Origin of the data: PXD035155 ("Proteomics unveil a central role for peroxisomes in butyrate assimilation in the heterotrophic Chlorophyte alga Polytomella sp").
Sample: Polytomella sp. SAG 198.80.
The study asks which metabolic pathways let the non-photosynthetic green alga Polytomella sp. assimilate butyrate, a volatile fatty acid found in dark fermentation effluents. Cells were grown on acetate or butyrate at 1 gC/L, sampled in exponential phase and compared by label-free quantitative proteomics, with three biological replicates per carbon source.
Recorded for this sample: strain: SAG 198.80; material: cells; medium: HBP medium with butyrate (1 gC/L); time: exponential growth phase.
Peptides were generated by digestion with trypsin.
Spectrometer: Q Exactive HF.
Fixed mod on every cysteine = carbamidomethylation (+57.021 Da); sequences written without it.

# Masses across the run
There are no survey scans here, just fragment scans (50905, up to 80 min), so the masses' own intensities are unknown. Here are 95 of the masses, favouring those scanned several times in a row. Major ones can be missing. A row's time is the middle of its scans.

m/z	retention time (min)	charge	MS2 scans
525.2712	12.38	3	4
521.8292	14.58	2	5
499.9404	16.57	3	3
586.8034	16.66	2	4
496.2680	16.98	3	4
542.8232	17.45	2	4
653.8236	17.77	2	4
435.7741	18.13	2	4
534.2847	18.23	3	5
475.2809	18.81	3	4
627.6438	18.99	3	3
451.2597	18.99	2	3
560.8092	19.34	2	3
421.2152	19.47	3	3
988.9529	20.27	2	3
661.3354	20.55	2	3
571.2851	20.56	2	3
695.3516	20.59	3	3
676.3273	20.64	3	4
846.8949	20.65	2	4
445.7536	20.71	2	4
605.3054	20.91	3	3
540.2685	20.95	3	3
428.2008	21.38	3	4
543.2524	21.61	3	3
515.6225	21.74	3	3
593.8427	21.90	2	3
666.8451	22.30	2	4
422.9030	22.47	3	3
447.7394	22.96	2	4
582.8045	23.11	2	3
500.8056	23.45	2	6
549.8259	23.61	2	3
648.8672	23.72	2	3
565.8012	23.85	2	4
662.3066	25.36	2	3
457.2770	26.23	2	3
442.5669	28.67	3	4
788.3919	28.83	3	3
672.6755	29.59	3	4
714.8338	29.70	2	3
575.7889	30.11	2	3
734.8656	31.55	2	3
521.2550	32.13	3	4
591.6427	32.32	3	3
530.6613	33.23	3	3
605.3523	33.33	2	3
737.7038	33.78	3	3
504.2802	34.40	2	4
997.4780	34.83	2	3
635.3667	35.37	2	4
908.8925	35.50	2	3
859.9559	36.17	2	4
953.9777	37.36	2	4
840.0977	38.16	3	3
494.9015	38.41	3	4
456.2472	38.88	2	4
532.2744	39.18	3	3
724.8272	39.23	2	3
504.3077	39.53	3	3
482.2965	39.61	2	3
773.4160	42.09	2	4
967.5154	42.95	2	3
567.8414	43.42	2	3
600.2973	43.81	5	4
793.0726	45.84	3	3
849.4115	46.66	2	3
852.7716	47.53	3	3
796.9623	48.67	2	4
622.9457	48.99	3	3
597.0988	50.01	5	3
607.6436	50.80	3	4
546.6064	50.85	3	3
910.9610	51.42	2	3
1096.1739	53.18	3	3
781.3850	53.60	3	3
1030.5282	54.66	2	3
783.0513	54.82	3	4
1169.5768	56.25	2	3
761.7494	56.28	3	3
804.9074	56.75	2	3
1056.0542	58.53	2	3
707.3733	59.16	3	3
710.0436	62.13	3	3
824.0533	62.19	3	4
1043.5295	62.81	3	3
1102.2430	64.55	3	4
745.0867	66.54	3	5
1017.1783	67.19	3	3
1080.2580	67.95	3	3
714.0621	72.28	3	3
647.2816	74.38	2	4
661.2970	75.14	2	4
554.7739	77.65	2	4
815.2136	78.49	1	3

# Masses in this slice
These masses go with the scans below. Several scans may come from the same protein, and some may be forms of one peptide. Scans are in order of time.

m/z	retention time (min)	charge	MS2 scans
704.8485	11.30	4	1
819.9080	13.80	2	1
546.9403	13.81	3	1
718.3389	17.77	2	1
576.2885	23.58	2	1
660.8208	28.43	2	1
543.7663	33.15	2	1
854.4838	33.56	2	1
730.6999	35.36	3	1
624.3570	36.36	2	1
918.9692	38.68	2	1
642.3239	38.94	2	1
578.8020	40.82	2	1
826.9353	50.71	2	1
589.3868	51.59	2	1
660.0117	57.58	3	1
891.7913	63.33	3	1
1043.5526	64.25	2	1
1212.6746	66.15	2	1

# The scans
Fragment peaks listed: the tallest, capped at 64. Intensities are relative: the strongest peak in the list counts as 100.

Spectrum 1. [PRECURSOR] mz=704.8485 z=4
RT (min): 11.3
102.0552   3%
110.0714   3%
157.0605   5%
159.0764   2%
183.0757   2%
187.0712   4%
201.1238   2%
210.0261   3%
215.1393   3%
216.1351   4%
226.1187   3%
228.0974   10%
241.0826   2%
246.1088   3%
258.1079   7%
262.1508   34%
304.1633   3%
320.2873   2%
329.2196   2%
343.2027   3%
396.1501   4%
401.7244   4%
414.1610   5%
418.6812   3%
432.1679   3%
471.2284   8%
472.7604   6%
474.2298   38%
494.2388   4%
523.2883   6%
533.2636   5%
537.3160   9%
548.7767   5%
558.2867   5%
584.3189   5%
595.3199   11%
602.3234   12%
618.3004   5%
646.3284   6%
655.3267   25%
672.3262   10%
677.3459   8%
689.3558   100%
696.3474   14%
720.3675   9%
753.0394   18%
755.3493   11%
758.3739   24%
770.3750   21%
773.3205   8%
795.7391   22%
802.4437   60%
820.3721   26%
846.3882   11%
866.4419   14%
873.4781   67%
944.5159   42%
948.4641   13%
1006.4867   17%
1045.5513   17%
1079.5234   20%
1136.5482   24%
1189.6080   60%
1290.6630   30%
Peaks accounted for: y2 +SR 262.1508, y4 +PD 474.2298, y5 +K 602.3234, y6 +S 689.3558, y7 +I 802.4437, y7^2 401.7244, y8 +A 873.4781, y9 +A 944.5159, y9^2 472.7604, y10 +T 1045.5513, y10^2 523.2883, y12 +GS 1189.6080, y13 +T 1290.6630, y23^3 795.7391, b3 +SSA 246.1088, b5 +GE 432.1679, y5-H2O 584.3189, y6-NH3 672.3262, y11-NH3^2 558.2867, b2-H2O 157.0605, b3-H2O 228.0974, b5-H2O 414.1610, b15-NH3^2 755.3493, int(SA) 159.0764, int(GE) 187.0712, int(IS) 201.1238, int(SK) 216.1351, int(AGE) 258.1079, int(ISK) 329.2196, int(DQAR) 471.2284, imm E 102.0552
Possible peptides:
  SSAGEIDQARPGQQTTGSTAAISKPDSR: 0.99
Protein: Parafibromin (PPAR00522_LOCUS493, A0A7S0UQC4, Polytomella parva)

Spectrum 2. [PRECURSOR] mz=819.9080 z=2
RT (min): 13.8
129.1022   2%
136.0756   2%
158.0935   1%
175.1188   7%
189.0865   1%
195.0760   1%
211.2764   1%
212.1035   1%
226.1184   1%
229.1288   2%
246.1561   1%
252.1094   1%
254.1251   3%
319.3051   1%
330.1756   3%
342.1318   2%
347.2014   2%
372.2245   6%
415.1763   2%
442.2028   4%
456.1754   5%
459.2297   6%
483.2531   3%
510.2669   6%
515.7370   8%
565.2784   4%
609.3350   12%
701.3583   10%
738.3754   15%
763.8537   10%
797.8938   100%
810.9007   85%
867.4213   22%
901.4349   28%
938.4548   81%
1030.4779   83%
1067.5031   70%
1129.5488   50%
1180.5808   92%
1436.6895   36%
Peaks accounted for: y1 +R 175.1188, y2 +A 246.1561, y3 +T 347.2014, y4 +Y 510.2669, y5 +V 609.3350, y6 +E 738.3754, y7 +E 867.4213, y8 +A 938.4548, y9 +E 1067.5031, y10 +L 1180.5808, b2 +ST 189.0865, b4 +NR 459.2297, b6 +LE 701.3583, b8 +AE 901.4349, b9 +E 1030.4779, b9^2 515.7370, b10 +V 1129.5488, b10^2 565.2784, y1-NH3 158.0935, y2-NH3 229.1288, y3-NH3 330.1756, b4-NH3 442.2028, precursor-H2O^2 810.9007, imm Y 136.0756
Possible peptides:
  STNRLEAEEVYTAR: 0.99
Protein: NADH dehydrogenase [ubiquinone] 1 alpha subcomplex subunit 13 (PPAR00522_LOCUS5815, A0A7S0UW27, Polytomella parva)

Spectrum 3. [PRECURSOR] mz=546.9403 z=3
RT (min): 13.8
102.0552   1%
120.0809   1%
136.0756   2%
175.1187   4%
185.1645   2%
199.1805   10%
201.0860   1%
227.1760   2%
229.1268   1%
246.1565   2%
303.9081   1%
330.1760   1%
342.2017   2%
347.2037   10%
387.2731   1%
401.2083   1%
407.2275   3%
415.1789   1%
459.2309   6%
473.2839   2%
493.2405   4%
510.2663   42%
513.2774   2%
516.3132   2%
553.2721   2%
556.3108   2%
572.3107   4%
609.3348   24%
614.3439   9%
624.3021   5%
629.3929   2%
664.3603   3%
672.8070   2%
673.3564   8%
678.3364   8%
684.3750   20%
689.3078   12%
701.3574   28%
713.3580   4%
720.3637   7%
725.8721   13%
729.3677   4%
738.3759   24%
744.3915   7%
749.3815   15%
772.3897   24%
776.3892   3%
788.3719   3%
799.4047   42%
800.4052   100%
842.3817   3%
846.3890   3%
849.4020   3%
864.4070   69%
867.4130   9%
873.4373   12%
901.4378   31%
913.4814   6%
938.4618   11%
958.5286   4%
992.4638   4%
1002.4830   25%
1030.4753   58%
The same neutral mass as scan 2, at another charge and at about the same time. Recurring here: that scan's y1, y2, y3, y4, y5, y6, y7 and y8.
Peaks accounted for: y1 +R 175.1187, y2 +A 246.1565, y3 +T 347.2037, y4 +Y 510.2663, y5 +V 609.3348, y6 +E 738.3759, y7 +E 867.4130, y8 +A 938.4618, y12^2 725.8721, y13^2 +T 776.3892, b4 459.2309, b5 +L 572.3107, b6 +E 701.3574, b7 +A 772.3897, b8 +E 901.4378, b9 +E 1030.4753, y2-NH3 229.1268, y3-NH3 330.1760, y4-NH3 493.2405, y6-H2O 720.3637, y7-H2O 849.4020, a8 873.4373, a9 1002.4830, int(EA) 201.0860, int(NRLE) 513.2774, imm E 102.0552, imm Y 136.0756
Possible peptides:
  STNRLEAEEVYTAR: 0.99
Protein: NADH dehydrogenase [ubiquinone] 1 alpha subcomplex subunit 13 (PPAR00522_LOCUS5815, A0A7S0UW27, Polytomella parva)

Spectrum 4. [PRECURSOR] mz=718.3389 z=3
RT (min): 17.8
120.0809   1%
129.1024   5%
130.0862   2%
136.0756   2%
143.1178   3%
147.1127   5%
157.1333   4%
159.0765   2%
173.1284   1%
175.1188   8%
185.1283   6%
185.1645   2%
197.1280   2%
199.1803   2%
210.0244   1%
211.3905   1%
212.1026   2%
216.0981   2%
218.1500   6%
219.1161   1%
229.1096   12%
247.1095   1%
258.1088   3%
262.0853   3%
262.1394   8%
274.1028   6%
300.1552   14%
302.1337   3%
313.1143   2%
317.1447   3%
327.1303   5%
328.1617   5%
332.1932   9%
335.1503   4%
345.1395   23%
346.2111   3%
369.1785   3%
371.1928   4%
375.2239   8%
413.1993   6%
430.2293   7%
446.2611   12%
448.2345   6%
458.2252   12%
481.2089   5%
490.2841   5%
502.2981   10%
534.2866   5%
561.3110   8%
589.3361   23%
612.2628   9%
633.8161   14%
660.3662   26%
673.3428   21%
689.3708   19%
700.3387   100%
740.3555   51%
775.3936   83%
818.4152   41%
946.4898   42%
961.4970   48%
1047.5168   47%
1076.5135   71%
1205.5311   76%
Peaks accounted for: y1 +K 147.1127, y2 +A 218.1500, y3 +N 332.1932, y5 +GL 502.2981, y6 +S 589.3361, y7 +A 660.3662, y8 +D 775.3936, y10 +SV 961.4970, y11 +D 1076.5135, b2 +LA 185.1283, b3 +D 300.1552, b4 +A 371.1928, b5 +S 458.2252, y1-H2O 129.1024, y1-NH3 130.0862, a2 157.1333, a5 430.2293, int(ASG) 216.0981, int(ADA) 258.1088, int(DAS) 274.1028, int(VDS) 302.1337, int(ADAS) 345.1395
Possible peptides:
  LADASTSANM(+15.99)VDSVDASGLNAK: 0.99
Protein: Uncharacterized protein (PPAR00522_LOCUS17100, A0A7S0YMV7, Polytomella parva)

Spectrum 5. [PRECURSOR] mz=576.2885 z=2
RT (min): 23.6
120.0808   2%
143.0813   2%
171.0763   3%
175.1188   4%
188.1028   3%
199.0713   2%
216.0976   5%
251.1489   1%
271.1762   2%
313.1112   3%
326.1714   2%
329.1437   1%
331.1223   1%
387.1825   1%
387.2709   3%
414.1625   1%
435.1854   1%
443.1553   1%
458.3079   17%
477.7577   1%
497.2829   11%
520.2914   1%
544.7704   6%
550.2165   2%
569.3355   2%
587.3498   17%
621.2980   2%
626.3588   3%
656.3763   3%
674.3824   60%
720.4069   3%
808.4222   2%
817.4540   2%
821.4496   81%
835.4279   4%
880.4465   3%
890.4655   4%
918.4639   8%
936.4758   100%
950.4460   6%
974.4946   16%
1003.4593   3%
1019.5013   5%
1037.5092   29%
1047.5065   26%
Peaks accounted for: y1 +R 175.1188, y3 +VL 387.2709, y4 +A 458.3079, y5 +E 587.3498, y6 +S 674.3824, y7 +F 821.4496, y8 +D 936.4758, b2 +NT 216.0976, b3 +D 331.1223, y2-NH3 271.1762, y5-H2O 569.3355, y6-H2O 656.3763, y8-H2O 918.4639, b2-NH3 199.0713, b3-H2O 313.1112, a2 188.1028, int(FSEA) 435.1854, imm F 120.0808
Possible peptides:
  NTDFSEAVLR: 0.99
Protein: Uncharacterized protein (PPAR00522_LOCUS17100, A0A7S0YMV7, Polytomella parva)

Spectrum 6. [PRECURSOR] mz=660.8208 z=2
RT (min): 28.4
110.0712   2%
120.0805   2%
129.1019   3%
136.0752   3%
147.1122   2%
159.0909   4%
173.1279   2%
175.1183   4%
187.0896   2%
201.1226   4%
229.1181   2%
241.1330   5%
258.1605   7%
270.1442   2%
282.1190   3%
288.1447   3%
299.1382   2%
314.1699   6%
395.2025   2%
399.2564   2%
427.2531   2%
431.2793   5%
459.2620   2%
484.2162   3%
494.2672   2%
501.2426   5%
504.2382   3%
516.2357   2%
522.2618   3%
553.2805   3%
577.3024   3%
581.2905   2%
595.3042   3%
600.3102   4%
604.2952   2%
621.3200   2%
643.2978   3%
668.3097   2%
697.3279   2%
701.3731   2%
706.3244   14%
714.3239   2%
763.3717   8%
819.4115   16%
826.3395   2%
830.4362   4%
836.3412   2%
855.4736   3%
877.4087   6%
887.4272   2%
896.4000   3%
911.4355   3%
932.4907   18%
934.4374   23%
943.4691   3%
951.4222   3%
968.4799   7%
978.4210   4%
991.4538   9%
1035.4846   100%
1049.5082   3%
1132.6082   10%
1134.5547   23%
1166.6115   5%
Peaks accounted for: y1 +R 175.1183, y3 +YY 501.2426, y4 +V 600.3102, y5 +Y 763.3717, y6 +N 877.4087, y7 +G 934.4374, y8 +T 1035.4846, y9 +V 1134.5547, y3-NH3 484.2162, a2 258.1605, int(VT-CO) 173.1279, int(VT) 201.1226, imm Y 136.0752, imm W 159.0909
Possible peptides:
  WVTGNYVYYR: 0.99
Protein: CREG-like beta-barrel domain-containing protein (PPAR00522_LOCUS5448, A0A7S0YCM5, Polytomella parva)
Apparently also in the isolation window: SGHIVTWVCDPMHGNTETVNNFK (4+, m/z 661.55): y1 147.1122, b3 282.1190, b4 395.2025, b5 494.2672, y4 522.2618

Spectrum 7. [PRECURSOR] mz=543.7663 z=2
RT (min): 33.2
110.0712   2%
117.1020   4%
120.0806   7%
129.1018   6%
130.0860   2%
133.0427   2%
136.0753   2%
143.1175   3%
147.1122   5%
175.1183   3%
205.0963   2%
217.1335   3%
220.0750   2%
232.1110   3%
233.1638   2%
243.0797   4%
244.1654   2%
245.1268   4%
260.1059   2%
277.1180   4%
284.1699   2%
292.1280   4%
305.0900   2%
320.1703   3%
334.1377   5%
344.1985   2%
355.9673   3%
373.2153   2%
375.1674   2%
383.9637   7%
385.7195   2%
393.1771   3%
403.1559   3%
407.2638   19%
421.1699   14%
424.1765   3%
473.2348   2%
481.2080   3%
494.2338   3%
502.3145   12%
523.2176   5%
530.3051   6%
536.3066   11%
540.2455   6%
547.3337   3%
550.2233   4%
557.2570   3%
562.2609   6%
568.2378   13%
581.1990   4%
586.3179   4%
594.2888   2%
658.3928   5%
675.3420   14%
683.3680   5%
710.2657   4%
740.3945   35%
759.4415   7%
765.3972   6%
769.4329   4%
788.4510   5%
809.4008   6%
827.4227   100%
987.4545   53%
Peaks accounted for: y1 +K 147.1122, y3 +FL 407.2638, y4 +E 536.3066, y5 +F 683.3680, y6 +G 740.3945, y7 +S 827.4227, y8 +C 987.4545, y8^2 494.2338, b2 +VC 260.1059, y1-H2O 129.1018, y1-NH3 130.0860, a2 232.1110, int(GF) 205.0963, int(FE) 277.1180, int(SGF) 292.1280, int(CSG) 305.0900, int(GFE) 334.1377, int(SGFE) 421.1699, int(GFEF) 481.2080, imm F 120.0806, imm C(cam) 133.0427
Possible peptides:
  VCSGFEFLK: 0.99
Protein: Uncharacterized protein (PPAR00522_LOCUS17100, A0A7S0YMV7, Polytomella parva)

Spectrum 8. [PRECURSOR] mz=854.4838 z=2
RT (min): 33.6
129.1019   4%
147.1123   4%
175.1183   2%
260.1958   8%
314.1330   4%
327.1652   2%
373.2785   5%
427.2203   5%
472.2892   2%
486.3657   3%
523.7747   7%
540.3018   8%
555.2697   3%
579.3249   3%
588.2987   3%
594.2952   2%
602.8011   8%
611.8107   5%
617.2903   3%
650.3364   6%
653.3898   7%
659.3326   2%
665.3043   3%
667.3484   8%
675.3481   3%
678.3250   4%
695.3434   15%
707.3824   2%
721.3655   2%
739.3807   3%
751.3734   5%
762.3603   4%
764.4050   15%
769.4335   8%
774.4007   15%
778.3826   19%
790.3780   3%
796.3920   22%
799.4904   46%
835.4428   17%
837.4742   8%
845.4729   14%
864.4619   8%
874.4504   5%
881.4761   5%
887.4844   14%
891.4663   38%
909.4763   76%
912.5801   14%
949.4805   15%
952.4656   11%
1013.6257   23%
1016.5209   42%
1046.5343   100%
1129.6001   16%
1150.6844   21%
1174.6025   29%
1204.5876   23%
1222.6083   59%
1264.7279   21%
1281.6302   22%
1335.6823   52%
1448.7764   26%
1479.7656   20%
Peaks accounted for: y1 +K 147.1123, y2 +L 260.1958, y3 +L 373.2785, y4 +L 486.3657, y7 +PSE 799.4904, y8 +I 912.5801, y9 +T 1013.6257, y10 +H 1150.6844, y11 +N 1264.7279, y14^2 +SSV 769.4335, b7 695.3434, b8 +T 796.3920, b9 +I 909.4763, b12 +PSE 1222.6083, b12^2 611.8107, b13 +L 1335.6823, b14 +L 1448.7764, y1-H2O 129.1019, b4-H2O 327.1652, b7-NH3 678.3250, b8-H2O 778.3826, b9-H2O 891.4663, b12-H2O 1204.5876, b12-H2O^2 602.8011, b13-H2O^2 659.3326, a7 667.3484, precursor-H2O^2 845.4729, int(PSE) 314.1330, int(IPSE) 427.2203, int(PSELL) 540.3018, int(PSELLL) 653.3898
Possible peptides:
  GLSSVNHTIPSELLLK: 0.99
Protein: Uncharacterized protein (PPAR00522_LOCUS17100, A0A7S0YMV7, Polytomella parva)

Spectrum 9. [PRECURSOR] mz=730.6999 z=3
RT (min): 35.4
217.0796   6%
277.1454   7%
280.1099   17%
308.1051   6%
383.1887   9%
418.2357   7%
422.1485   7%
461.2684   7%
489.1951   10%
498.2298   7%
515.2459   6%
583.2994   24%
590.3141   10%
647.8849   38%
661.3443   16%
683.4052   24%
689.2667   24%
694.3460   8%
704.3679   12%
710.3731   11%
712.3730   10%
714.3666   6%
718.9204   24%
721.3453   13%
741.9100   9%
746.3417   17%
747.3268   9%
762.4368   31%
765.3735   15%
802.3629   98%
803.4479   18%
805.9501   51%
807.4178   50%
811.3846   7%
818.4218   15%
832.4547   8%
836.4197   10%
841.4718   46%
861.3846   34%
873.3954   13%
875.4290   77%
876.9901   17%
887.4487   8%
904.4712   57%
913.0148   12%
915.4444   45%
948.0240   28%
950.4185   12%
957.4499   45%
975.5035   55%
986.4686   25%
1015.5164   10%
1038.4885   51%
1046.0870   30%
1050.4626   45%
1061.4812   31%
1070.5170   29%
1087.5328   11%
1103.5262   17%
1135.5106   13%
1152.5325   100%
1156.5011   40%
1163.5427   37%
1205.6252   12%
Peaks accounted for: y4 461.2684, y5 +E 590.3141, y6 +A 661.3443, y9 +TAA 904.4712, y10 +A 975.5035, b7 802.3629, b8 +I 915.4444, b9 +A 986.4686, b10 +T 1087.5328, y7-H2O 714.3666, y9-NH3 887.4487, int(PEFD) 489.1951
Possible peptides:
  LPEFDAEIATQATAAAEKGEK: 0.90
Protein: Homoserine dehydrogenase (PPAR00522_LOCUS6714, A0A7S0YDF7, Polytomella parva)

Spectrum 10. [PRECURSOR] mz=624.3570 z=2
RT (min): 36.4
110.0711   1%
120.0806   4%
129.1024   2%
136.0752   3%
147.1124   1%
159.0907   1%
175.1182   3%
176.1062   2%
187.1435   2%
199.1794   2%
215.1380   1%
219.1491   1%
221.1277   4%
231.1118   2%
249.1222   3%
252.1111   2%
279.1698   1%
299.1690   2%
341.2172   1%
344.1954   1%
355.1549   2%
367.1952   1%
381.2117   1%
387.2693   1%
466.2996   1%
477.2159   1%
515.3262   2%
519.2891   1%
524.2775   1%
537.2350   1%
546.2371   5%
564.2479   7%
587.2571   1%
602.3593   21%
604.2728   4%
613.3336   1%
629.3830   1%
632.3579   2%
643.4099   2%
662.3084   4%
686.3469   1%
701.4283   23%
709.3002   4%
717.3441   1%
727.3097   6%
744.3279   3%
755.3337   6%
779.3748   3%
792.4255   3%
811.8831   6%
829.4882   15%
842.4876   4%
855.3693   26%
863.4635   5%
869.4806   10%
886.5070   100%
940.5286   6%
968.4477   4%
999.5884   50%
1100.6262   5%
Peaks accounted for: y1 +R 175.1182, y3 +IV 387.2693, y4 +Q 515.3262, y5 +S 602.3593, y6 +V 701.4283, y7 +Q 829.4882, y8 +G 886.5070, y9 +I 999.5884, b2 +FT 249.1222, y8-NH3 869.4806, b2-H2O 231.1118, b3-H2O 344.1954, a2 221.1277, int(TI-CO) 187.1435, int(TI) 215.1380, int(IGQ) 299.1690, int(QIV) 341.2172, imm F 120.0806
Possible peptides:
  FTIGQVSQIVR: 0.99
Protein: Uncharacterized protein (PPAR00522_LOCUS17100, A0A7S0YMV7, Polytomella parva)

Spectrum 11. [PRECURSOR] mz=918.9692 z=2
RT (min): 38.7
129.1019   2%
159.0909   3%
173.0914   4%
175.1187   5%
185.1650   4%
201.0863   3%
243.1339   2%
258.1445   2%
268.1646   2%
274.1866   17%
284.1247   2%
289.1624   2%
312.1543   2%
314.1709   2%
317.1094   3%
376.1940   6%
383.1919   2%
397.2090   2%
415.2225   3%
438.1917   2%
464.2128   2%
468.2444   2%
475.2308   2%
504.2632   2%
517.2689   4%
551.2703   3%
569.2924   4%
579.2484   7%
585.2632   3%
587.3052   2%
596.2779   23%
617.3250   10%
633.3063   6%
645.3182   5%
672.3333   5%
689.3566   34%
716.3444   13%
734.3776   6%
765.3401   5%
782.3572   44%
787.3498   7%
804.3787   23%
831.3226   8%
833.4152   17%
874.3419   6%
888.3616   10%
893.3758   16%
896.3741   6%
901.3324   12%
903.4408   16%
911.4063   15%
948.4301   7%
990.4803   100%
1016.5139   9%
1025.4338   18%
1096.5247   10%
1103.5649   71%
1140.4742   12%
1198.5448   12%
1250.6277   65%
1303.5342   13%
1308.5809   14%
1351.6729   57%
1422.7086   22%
Peaks accounted for: y1 +R 175.1187, y2 +V 274.1866, y5 +GAD 517.2689, y7 +AT 689.3566, y8 +D 804.3787, y9 +V 903.4408, y10 +S 990.4803, y11 +I 1103.5649, y12 +F 1250.6277, y13 +T 1351.6729, y14 +A 1422.7086, b2 +TA 173.0914, b4 +IE 415.2225, b6 +AT 587.3052, b7 +F 734.3776, y7-NH3 672.3333, y8-NH3 787.3498, b3-H2O 268.1646, b4-H2O 397.2090, b5-H2O 468.2444, b6-H2O 569.2924, int(EA) 201.0863, int(IE) 243.1339, int(AIE) 314.1709
Possible peptides:
  TAIEATFISVDATGADVR: 0.99
Protein: CREG-like beta-barrel domain-containing protein (PPAR00522_LOCUS5448, A0A7S0YCM5, Polytomella parva)

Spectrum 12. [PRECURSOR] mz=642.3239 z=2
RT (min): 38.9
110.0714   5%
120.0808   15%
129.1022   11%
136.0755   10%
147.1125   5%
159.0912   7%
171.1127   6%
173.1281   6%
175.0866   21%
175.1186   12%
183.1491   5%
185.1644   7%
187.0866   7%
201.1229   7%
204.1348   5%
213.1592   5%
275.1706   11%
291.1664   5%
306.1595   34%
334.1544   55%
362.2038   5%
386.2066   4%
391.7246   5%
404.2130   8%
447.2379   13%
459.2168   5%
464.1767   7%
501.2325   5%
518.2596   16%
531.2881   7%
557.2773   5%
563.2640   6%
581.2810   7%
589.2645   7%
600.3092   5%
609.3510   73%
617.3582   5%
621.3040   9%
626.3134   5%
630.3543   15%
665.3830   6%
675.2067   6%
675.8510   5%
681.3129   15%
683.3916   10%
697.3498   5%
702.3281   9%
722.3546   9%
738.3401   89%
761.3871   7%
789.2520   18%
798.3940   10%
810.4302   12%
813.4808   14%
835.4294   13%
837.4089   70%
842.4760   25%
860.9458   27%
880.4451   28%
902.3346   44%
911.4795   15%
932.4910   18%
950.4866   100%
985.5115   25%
Peaks accounted for: y1 +K 147.1125, y2 +G 204.1348, y3 +A 275.1706, y4 +E 404.2130, y5 +N 518.2596, y6 +Y 681.3129, y7 +G 738.3401, y8 +V 837.4089, y9 +L 950.4866, b2 +FW 334.1544, b3 +L 447.2379, y1-H2O 129.1022, y4-H2O 386.2066, y5-NH3 501.2325, a2 306.1595, int(LV-CO) 185.1644, int(LV) 213.1592, int(GYNE) 464.1767, imm F 120.0808, imm Y 136.0755, imm W 159.0912
Possible peptides:
  FWLVGYNEAGK: 0.99
Protein: Autophagy-related protein 3 (PPAR00522_LOCUS2629, A0A7S0Y8L1, Polytomella parva)

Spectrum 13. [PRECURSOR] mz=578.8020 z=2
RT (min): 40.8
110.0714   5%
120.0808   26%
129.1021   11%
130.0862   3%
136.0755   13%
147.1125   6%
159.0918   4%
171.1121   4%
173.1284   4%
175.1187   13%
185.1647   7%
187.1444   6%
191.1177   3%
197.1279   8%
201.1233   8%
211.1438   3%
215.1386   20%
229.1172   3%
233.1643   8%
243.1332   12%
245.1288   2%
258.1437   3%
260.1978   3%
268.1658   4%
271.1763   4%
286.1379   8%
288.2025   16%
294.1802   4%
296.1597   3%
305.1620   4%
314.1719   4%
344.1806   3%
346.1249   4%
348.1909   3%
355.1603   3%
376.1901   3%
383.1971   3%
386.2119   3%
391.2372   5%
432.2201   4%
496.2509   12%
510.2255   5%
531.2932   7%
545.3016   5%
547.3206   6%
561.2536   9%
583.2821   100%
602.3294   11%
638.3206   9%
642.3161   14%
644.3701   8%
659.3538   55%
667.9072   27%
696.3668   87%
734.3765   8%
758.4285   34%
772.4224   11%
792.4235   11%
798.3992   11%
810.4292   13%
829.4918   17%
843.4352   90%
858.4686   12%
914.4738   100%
Peaks accounted for: y1 +R 175.1187, y4 +SSF 496.2509, y5 +S 583.2821, y6 +L 696.3668, y7 +F 843.4352, y8 +A 914.4738, b2 +EL 243.1332, b3 +A 314.1719, y2-NH3 305.1620, b3-H2O 296.1597, a2 215.1386, int(LS-CO) 173.1284, int(LS) 201.1233, int(FLS) 348.1909, imm F 120.0808
Possible peptides:
  ELAFLSSSFR: 0.99
Protein: Uncharacterized protein (PPAR00522_LOCUS1013, A0A7S0UMY4, Polytomella parva)

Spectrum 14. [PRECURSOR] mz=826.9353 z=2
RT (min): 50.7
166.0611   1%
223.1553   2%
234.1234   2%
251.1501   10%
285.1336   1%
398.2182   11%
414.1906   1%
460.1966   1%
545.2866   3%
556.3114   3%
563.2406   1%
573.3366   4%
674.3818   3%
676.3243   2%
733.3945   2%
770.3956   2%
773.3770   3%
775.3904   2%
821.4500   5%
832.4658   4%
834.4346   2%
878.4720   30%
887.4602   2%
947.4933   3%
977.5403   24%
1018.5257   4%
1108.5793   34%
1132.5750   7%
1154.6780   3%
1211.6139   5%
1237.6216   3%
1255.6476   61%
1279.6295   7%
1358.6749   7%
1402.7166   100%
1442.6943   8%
Peaks accounted for: y6 733.3945, y7 +V 832.4658, y8 +D 947.4933, y9 +A 1018.5257, y10 +N 1132.5750, y11 +F 1279.6295, y12 +Y 1442.6943
Possible peptides:
  LPYFNADVLATCLR: 0.90
Protein: Uncharacterized protein (PPAR00522_LOCUS17100, A0A7S0YMV7, Polytomella parva)

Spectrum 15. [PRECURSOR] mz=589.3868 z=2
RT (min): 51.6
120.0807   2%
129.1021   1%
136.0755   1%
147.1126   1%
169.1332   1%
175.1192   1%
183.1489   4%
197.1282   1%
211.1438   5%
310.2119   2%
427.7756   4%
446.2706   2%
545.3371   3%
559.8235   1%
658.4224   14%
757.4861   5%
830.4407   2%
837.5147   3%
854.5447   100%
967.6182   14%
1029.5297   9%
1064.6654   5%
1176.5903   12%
Peaks accounted for: y1 +R 175.1192, y4 +SLA 446.2706, y5 +V 545.3371, y6 +L 658.4224, y7 +V 757.4861, y8 +P 854.5447, y8^2 427.7756, y9 +I 967.6182, y10 +P 1064.6654, b2 +IP 211.1438, y8-NH3 837.5147, a2 183.1489, int(PV-CO) 169.1332, int(PV) 197.1282, int(IPV) 310.2119
Possible peptides:
  IPIPVLVSLAR: 0.99
Protein: Uncharacterized protein (PPAR00522_LOCUS17100, A0A7S0YMV7, Polytomella parva)

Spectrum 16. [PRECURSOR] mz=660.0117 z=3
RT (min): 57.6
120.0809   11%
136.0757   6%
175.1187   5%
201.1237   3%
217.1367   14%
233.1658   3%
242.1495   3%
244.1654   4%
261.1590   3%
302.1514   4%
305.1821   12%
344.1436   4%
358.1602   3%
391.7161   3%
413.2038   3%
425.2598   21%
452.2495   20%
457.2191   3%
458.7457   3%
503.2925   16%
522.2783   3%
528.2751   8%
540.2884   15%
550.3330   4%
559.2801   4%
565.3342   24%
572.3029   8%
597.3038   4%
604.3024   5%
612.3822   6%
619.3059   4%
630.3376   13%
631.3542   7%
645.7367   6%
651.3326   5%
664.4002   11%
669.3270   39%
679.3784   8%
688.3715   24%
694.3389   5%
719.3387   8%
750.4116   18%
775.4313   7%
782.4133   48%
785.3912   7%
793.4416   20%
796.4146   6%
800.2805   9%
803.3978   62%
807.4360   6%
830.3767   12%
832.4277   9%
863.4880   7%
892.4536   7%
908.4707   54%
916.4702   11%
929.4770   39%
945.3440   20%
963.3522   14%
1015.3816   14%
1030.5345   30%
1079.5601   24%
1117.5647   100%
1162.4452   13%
Peaks accounted for: y3 +SAK 305.1821, y4 +F 452.2495, y5 +L 565.3342, y6 +V 664.4002, y7 +E 793.4416, y8 +D 908.4707, b3 +MIG 302.1514, y2-NH3 201.1237, y7-H2O 775.4313, a2 217.1367, int(GLA) 242.1495, int(DEV) 344.1436, int(ELD) 358.1602, imm F 120.0809
Possible peptides:
  MIGLAGSPTELDEVLFSAK: 0.99
Protein: Uncharacterized protein (PPAR00522_LOCUS17100, A0A7S0YMV7, Polytomella parva)

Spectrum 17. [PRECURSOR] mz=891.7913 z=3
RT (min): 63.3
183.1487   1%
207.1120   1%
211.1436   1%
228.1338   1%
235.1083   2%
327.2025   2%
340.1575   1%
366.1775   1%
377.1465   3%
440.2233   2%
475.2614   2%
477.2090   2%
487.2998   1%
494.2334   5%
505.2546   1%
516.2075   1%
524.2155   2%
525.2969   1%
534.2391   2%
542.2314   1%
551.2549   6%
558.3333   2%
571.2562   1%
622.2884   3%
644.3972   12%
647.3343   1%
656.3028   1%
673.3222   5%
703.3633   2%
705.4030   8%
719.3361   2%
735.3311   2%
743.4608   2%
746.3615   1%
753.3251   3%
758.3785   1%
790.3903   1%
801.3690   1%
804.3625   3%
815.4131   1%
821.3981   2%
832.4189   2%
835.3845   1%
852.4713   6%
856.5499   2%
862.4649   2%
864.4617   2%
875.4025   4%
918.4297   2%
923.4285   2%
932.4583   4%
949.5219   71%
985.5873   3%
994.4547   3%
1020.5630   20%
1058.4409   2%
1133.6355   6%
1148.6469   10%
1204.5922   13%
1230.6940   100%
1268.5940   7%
Peaks accounted for: y4 487.2998, y5 +A 558.3333, y6 +F 705.4030, y7 +F 852.4713, y8 +P 949.5219, y8^2 475.2614, y9 +A 1020.5630, y10 +L 1133.6355, y11 +P 1230.6940, y16^2 862.4649, b2 +SF 235.1083, b7-H2O 673.3222, b8-H2O 804.3625, b9-H2O 875.4025, a2 207.1120, int(PL-CO) 183.1487, int(PL) 211.1436, int(PNQ) 340.1575, int(FFA) 366.1775, int(PGPNQ) 494.2334
Possible peptides:
  SFANTGLMAGPGPNQPLAPFFAALQR: 0.90
Protein: Uncharacterized protein (PPAR00522_LOCUS17100, A0A7S0YMV7, Polytomella parva)

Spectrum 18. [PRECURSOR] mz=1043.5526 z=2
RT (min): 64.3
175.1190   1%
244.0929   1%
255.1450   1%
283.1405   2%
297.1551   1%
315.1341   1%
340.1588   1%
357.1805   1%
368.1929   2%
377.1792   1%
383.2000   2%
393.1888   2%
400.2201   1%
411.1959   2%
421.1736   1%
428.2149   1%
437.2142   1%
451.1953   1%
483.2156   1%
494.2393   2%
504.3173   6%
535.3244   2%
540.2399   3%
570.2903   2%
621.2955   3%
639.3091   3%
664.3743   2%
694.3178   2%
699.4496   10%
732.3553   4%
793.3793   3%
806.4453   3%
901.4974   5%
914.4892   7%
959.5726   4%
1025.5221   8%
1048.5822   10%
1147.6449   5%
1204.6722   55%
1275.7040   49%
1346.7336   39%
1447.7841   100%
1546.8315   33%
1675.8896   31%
Peaks accounted for: y1 +R 175.1190, y6 699.4496, y8 +SD 901.4974, y9 +F 1048.5822, y10 +V 1147.6449, y11 +G 1204.6722, y12 +A 1275.7040, y13 +A 1346.7336, y14 +T 1447.7841, y15 +V 1546.8315, y16 +E 1675.8896, b4 283.1405, b5 +G 340.1588, b6 +A 411.1959, b7 +E 540.2399, b8 +V 639.3091, b6-H2O 393.1888, b8-H2O 621.2955, b10-H2O 793.3793, a4 255.1450, a6 383.2000, int(PGAGAE) 483.2156
Possible peptides:
  GPGAGAEVTAAGVFSDIIQAVR: 0.99
Protein: Homoserine dehydrogenase (PPAR00522_LOCUS6714, A0A7S0YDF7, Polytomella parva)

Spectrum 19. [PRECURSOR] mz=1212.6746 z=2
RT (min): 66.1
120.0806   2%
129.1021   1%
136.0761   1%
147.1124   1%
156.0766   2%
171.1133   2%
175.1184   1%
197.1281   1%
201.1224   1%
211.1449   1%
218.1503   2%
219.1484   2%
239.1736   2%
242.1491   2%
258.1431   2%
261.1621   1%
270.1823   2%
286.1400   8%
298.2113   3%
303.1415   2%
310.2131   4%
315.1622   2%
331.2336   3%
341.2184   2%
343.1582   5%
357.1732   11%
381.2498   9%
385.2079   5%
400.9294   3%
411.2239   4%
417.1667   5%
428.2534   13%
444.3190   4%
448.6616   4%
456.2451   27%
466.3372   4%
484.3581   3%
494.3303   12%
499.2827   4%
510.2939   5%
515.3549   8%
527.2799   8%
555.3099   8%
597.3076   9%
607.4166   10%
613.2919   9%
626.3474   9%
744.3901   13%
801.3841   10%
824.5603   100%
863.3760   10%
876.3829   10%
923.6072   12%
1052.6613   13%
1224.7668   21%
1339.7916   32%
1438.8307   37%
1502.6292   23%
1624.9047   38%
Peaks accounted for: y1 +K 147.1124, y2 +A 218.1503, y3 +L 331.2336, y4 +I 444.3190, y5 +A 515.3549, y8 +PVL 824.5603, y10 +EV 1052.6613, y12 +TA 1224.7668, y13 +D 1339.7916, y14 +V 1438.8307, y15 +W 1624.9047, b2 +AV 171.1133, b3 +D 286.1400, b4 +G 343.1582, b5 +L 456.2451, b6 +V 555.3099, b7 +A 626.3474, y1-H2O 129.1021, y2-NH3 201.1224, a3 258.1431, a5 428.2534, int(VP) 197.1281, int(GLV) 270.1823, int(LAI) 298.2113, int(PVL) 310.2131, int(GLVA) 341.2184, int(PVLA) 381.2498, int(VDGL) 385.2079, int(PVLAI) 494.3303, int(PVLAIL) 607.4166
Possible peptides:
  AVDGLVASSWVDTAEVPVLAILAK: 0.99
Protein: Uncharacterized protein (PPAR00522_LOCUS17100, A0A7S0YMV7, Polytomella parva)

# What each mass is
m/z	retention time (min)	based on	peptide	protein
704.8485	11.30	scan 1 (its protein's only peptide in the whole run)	SSAGEIDQARPGQQTTGSTAAISKPDSR	Parafibromin (A0A7S0UQC4) (rests on one peptide)
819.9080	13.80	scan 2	STNRLEAEEVYTAR	NADH dehydrogenase [ubiquinone] 1 alpha subcomplex subunit 13 (A0A7S0UW27)
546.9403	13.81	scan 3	STNRLEAEEVYTAR	NADH dehydrogenase [ubiquinone] 1 alpha subcomplex subunit 13 (A0A7S0UW27)
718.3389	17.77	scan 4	LADASTSANM(+15.99)VDSVDASGLNAK	Uncharacterized protein (A0A7S0YMV7)
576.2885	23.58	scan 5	NTDFSEAVLR	Uncharacterized protein (A0A7S0YMV7)
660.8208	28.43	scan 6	WVTGNYVYYR	CREG-like beta-barrel domain-containing protein (A0A7S0YCM5)
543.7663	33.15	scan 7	VCSGFEFLK	Uncharacterized protein (A0A7S0YMV7)
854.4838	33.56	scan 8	GLSSVNHTIPSELLLK	Uncharacterized protein (A0A7S0YMV7)
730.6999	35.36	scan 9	LPEFDAEIATQATAAAEKGEK	Homoserine dehydrogenase (A0A7S0YDF7)
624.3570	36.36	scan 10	FTIGQVSQIVR	Uncharacterized protein (A0A7S0YMV7)
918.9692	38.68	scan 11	TAIEATFISVDATGADVR	CREG-like beta-barrel domain-containing protein (A0A7S0YCM5)
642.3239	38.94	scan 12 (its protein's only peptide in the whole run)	FWLVGYNEAGK	Autophagy-related protein 3 (A0A7S0Y8L1) (rests on one peptide)
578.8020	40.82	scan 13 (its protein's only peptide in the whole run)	ELAFLSSSFR	Uncharacterized protein (A0A7S0UMY4) (rests on one peptide)
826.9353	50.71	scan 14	LPYFNADVLATCLR	Uncharacterized protein (A0A7S0YMV7)
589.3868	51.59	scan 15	IPIPVLVSLAR	Uncharacterized protein (A0A7S0YMV7)
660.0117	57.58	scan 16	MIGLAGSPTELDEVLFSAK	Uncharacterized protein (A0A7S0YMV7)
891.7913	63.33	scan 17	SFANTGLMAGPGPNQPLAPFFAALQR	Uncharacterized protein (A0A7S0YMV7)
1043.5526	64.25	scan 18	GPGAGAEVTAAGVFSDIIQAVR	Homoserine dehydrogenase (A0A7S0YDF7)
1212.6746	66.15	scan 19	AVDGLVASSWVDTAEVPVLAILAK	Uncharacterized protein (A0A7S0YMV7)

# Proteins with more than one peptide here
- Scans 4, 5, 7, 8, 10, 14, 15, 16, 17 and 19: 10 peptides of Uncharacterized protein (PPAR00522_LOCUS17100, A0A7S0YMV7, Polytomella parva). These scans cover residues 108-126, 175-201, 251-283, 297-318, 375-398 and 429-465 of its 499 residues.
- Scans 6 and 11: 2 peptides of CREG-like beta-barrel domain-containing protein (PPAR00522_LOCUS5448, A0A7S0YCM5, Polytomella parva). These scans cover residues 237-246 and 308-325 of its 370 residues.
- Scans 9 and 18: 2 peptides of Homoserine dehydrogenase (PPAR00522_LOCUS6714, A0A7S0YDF7, Polytomella parva). These scans cover residues 272-292 and 353-374 of its 380 residues.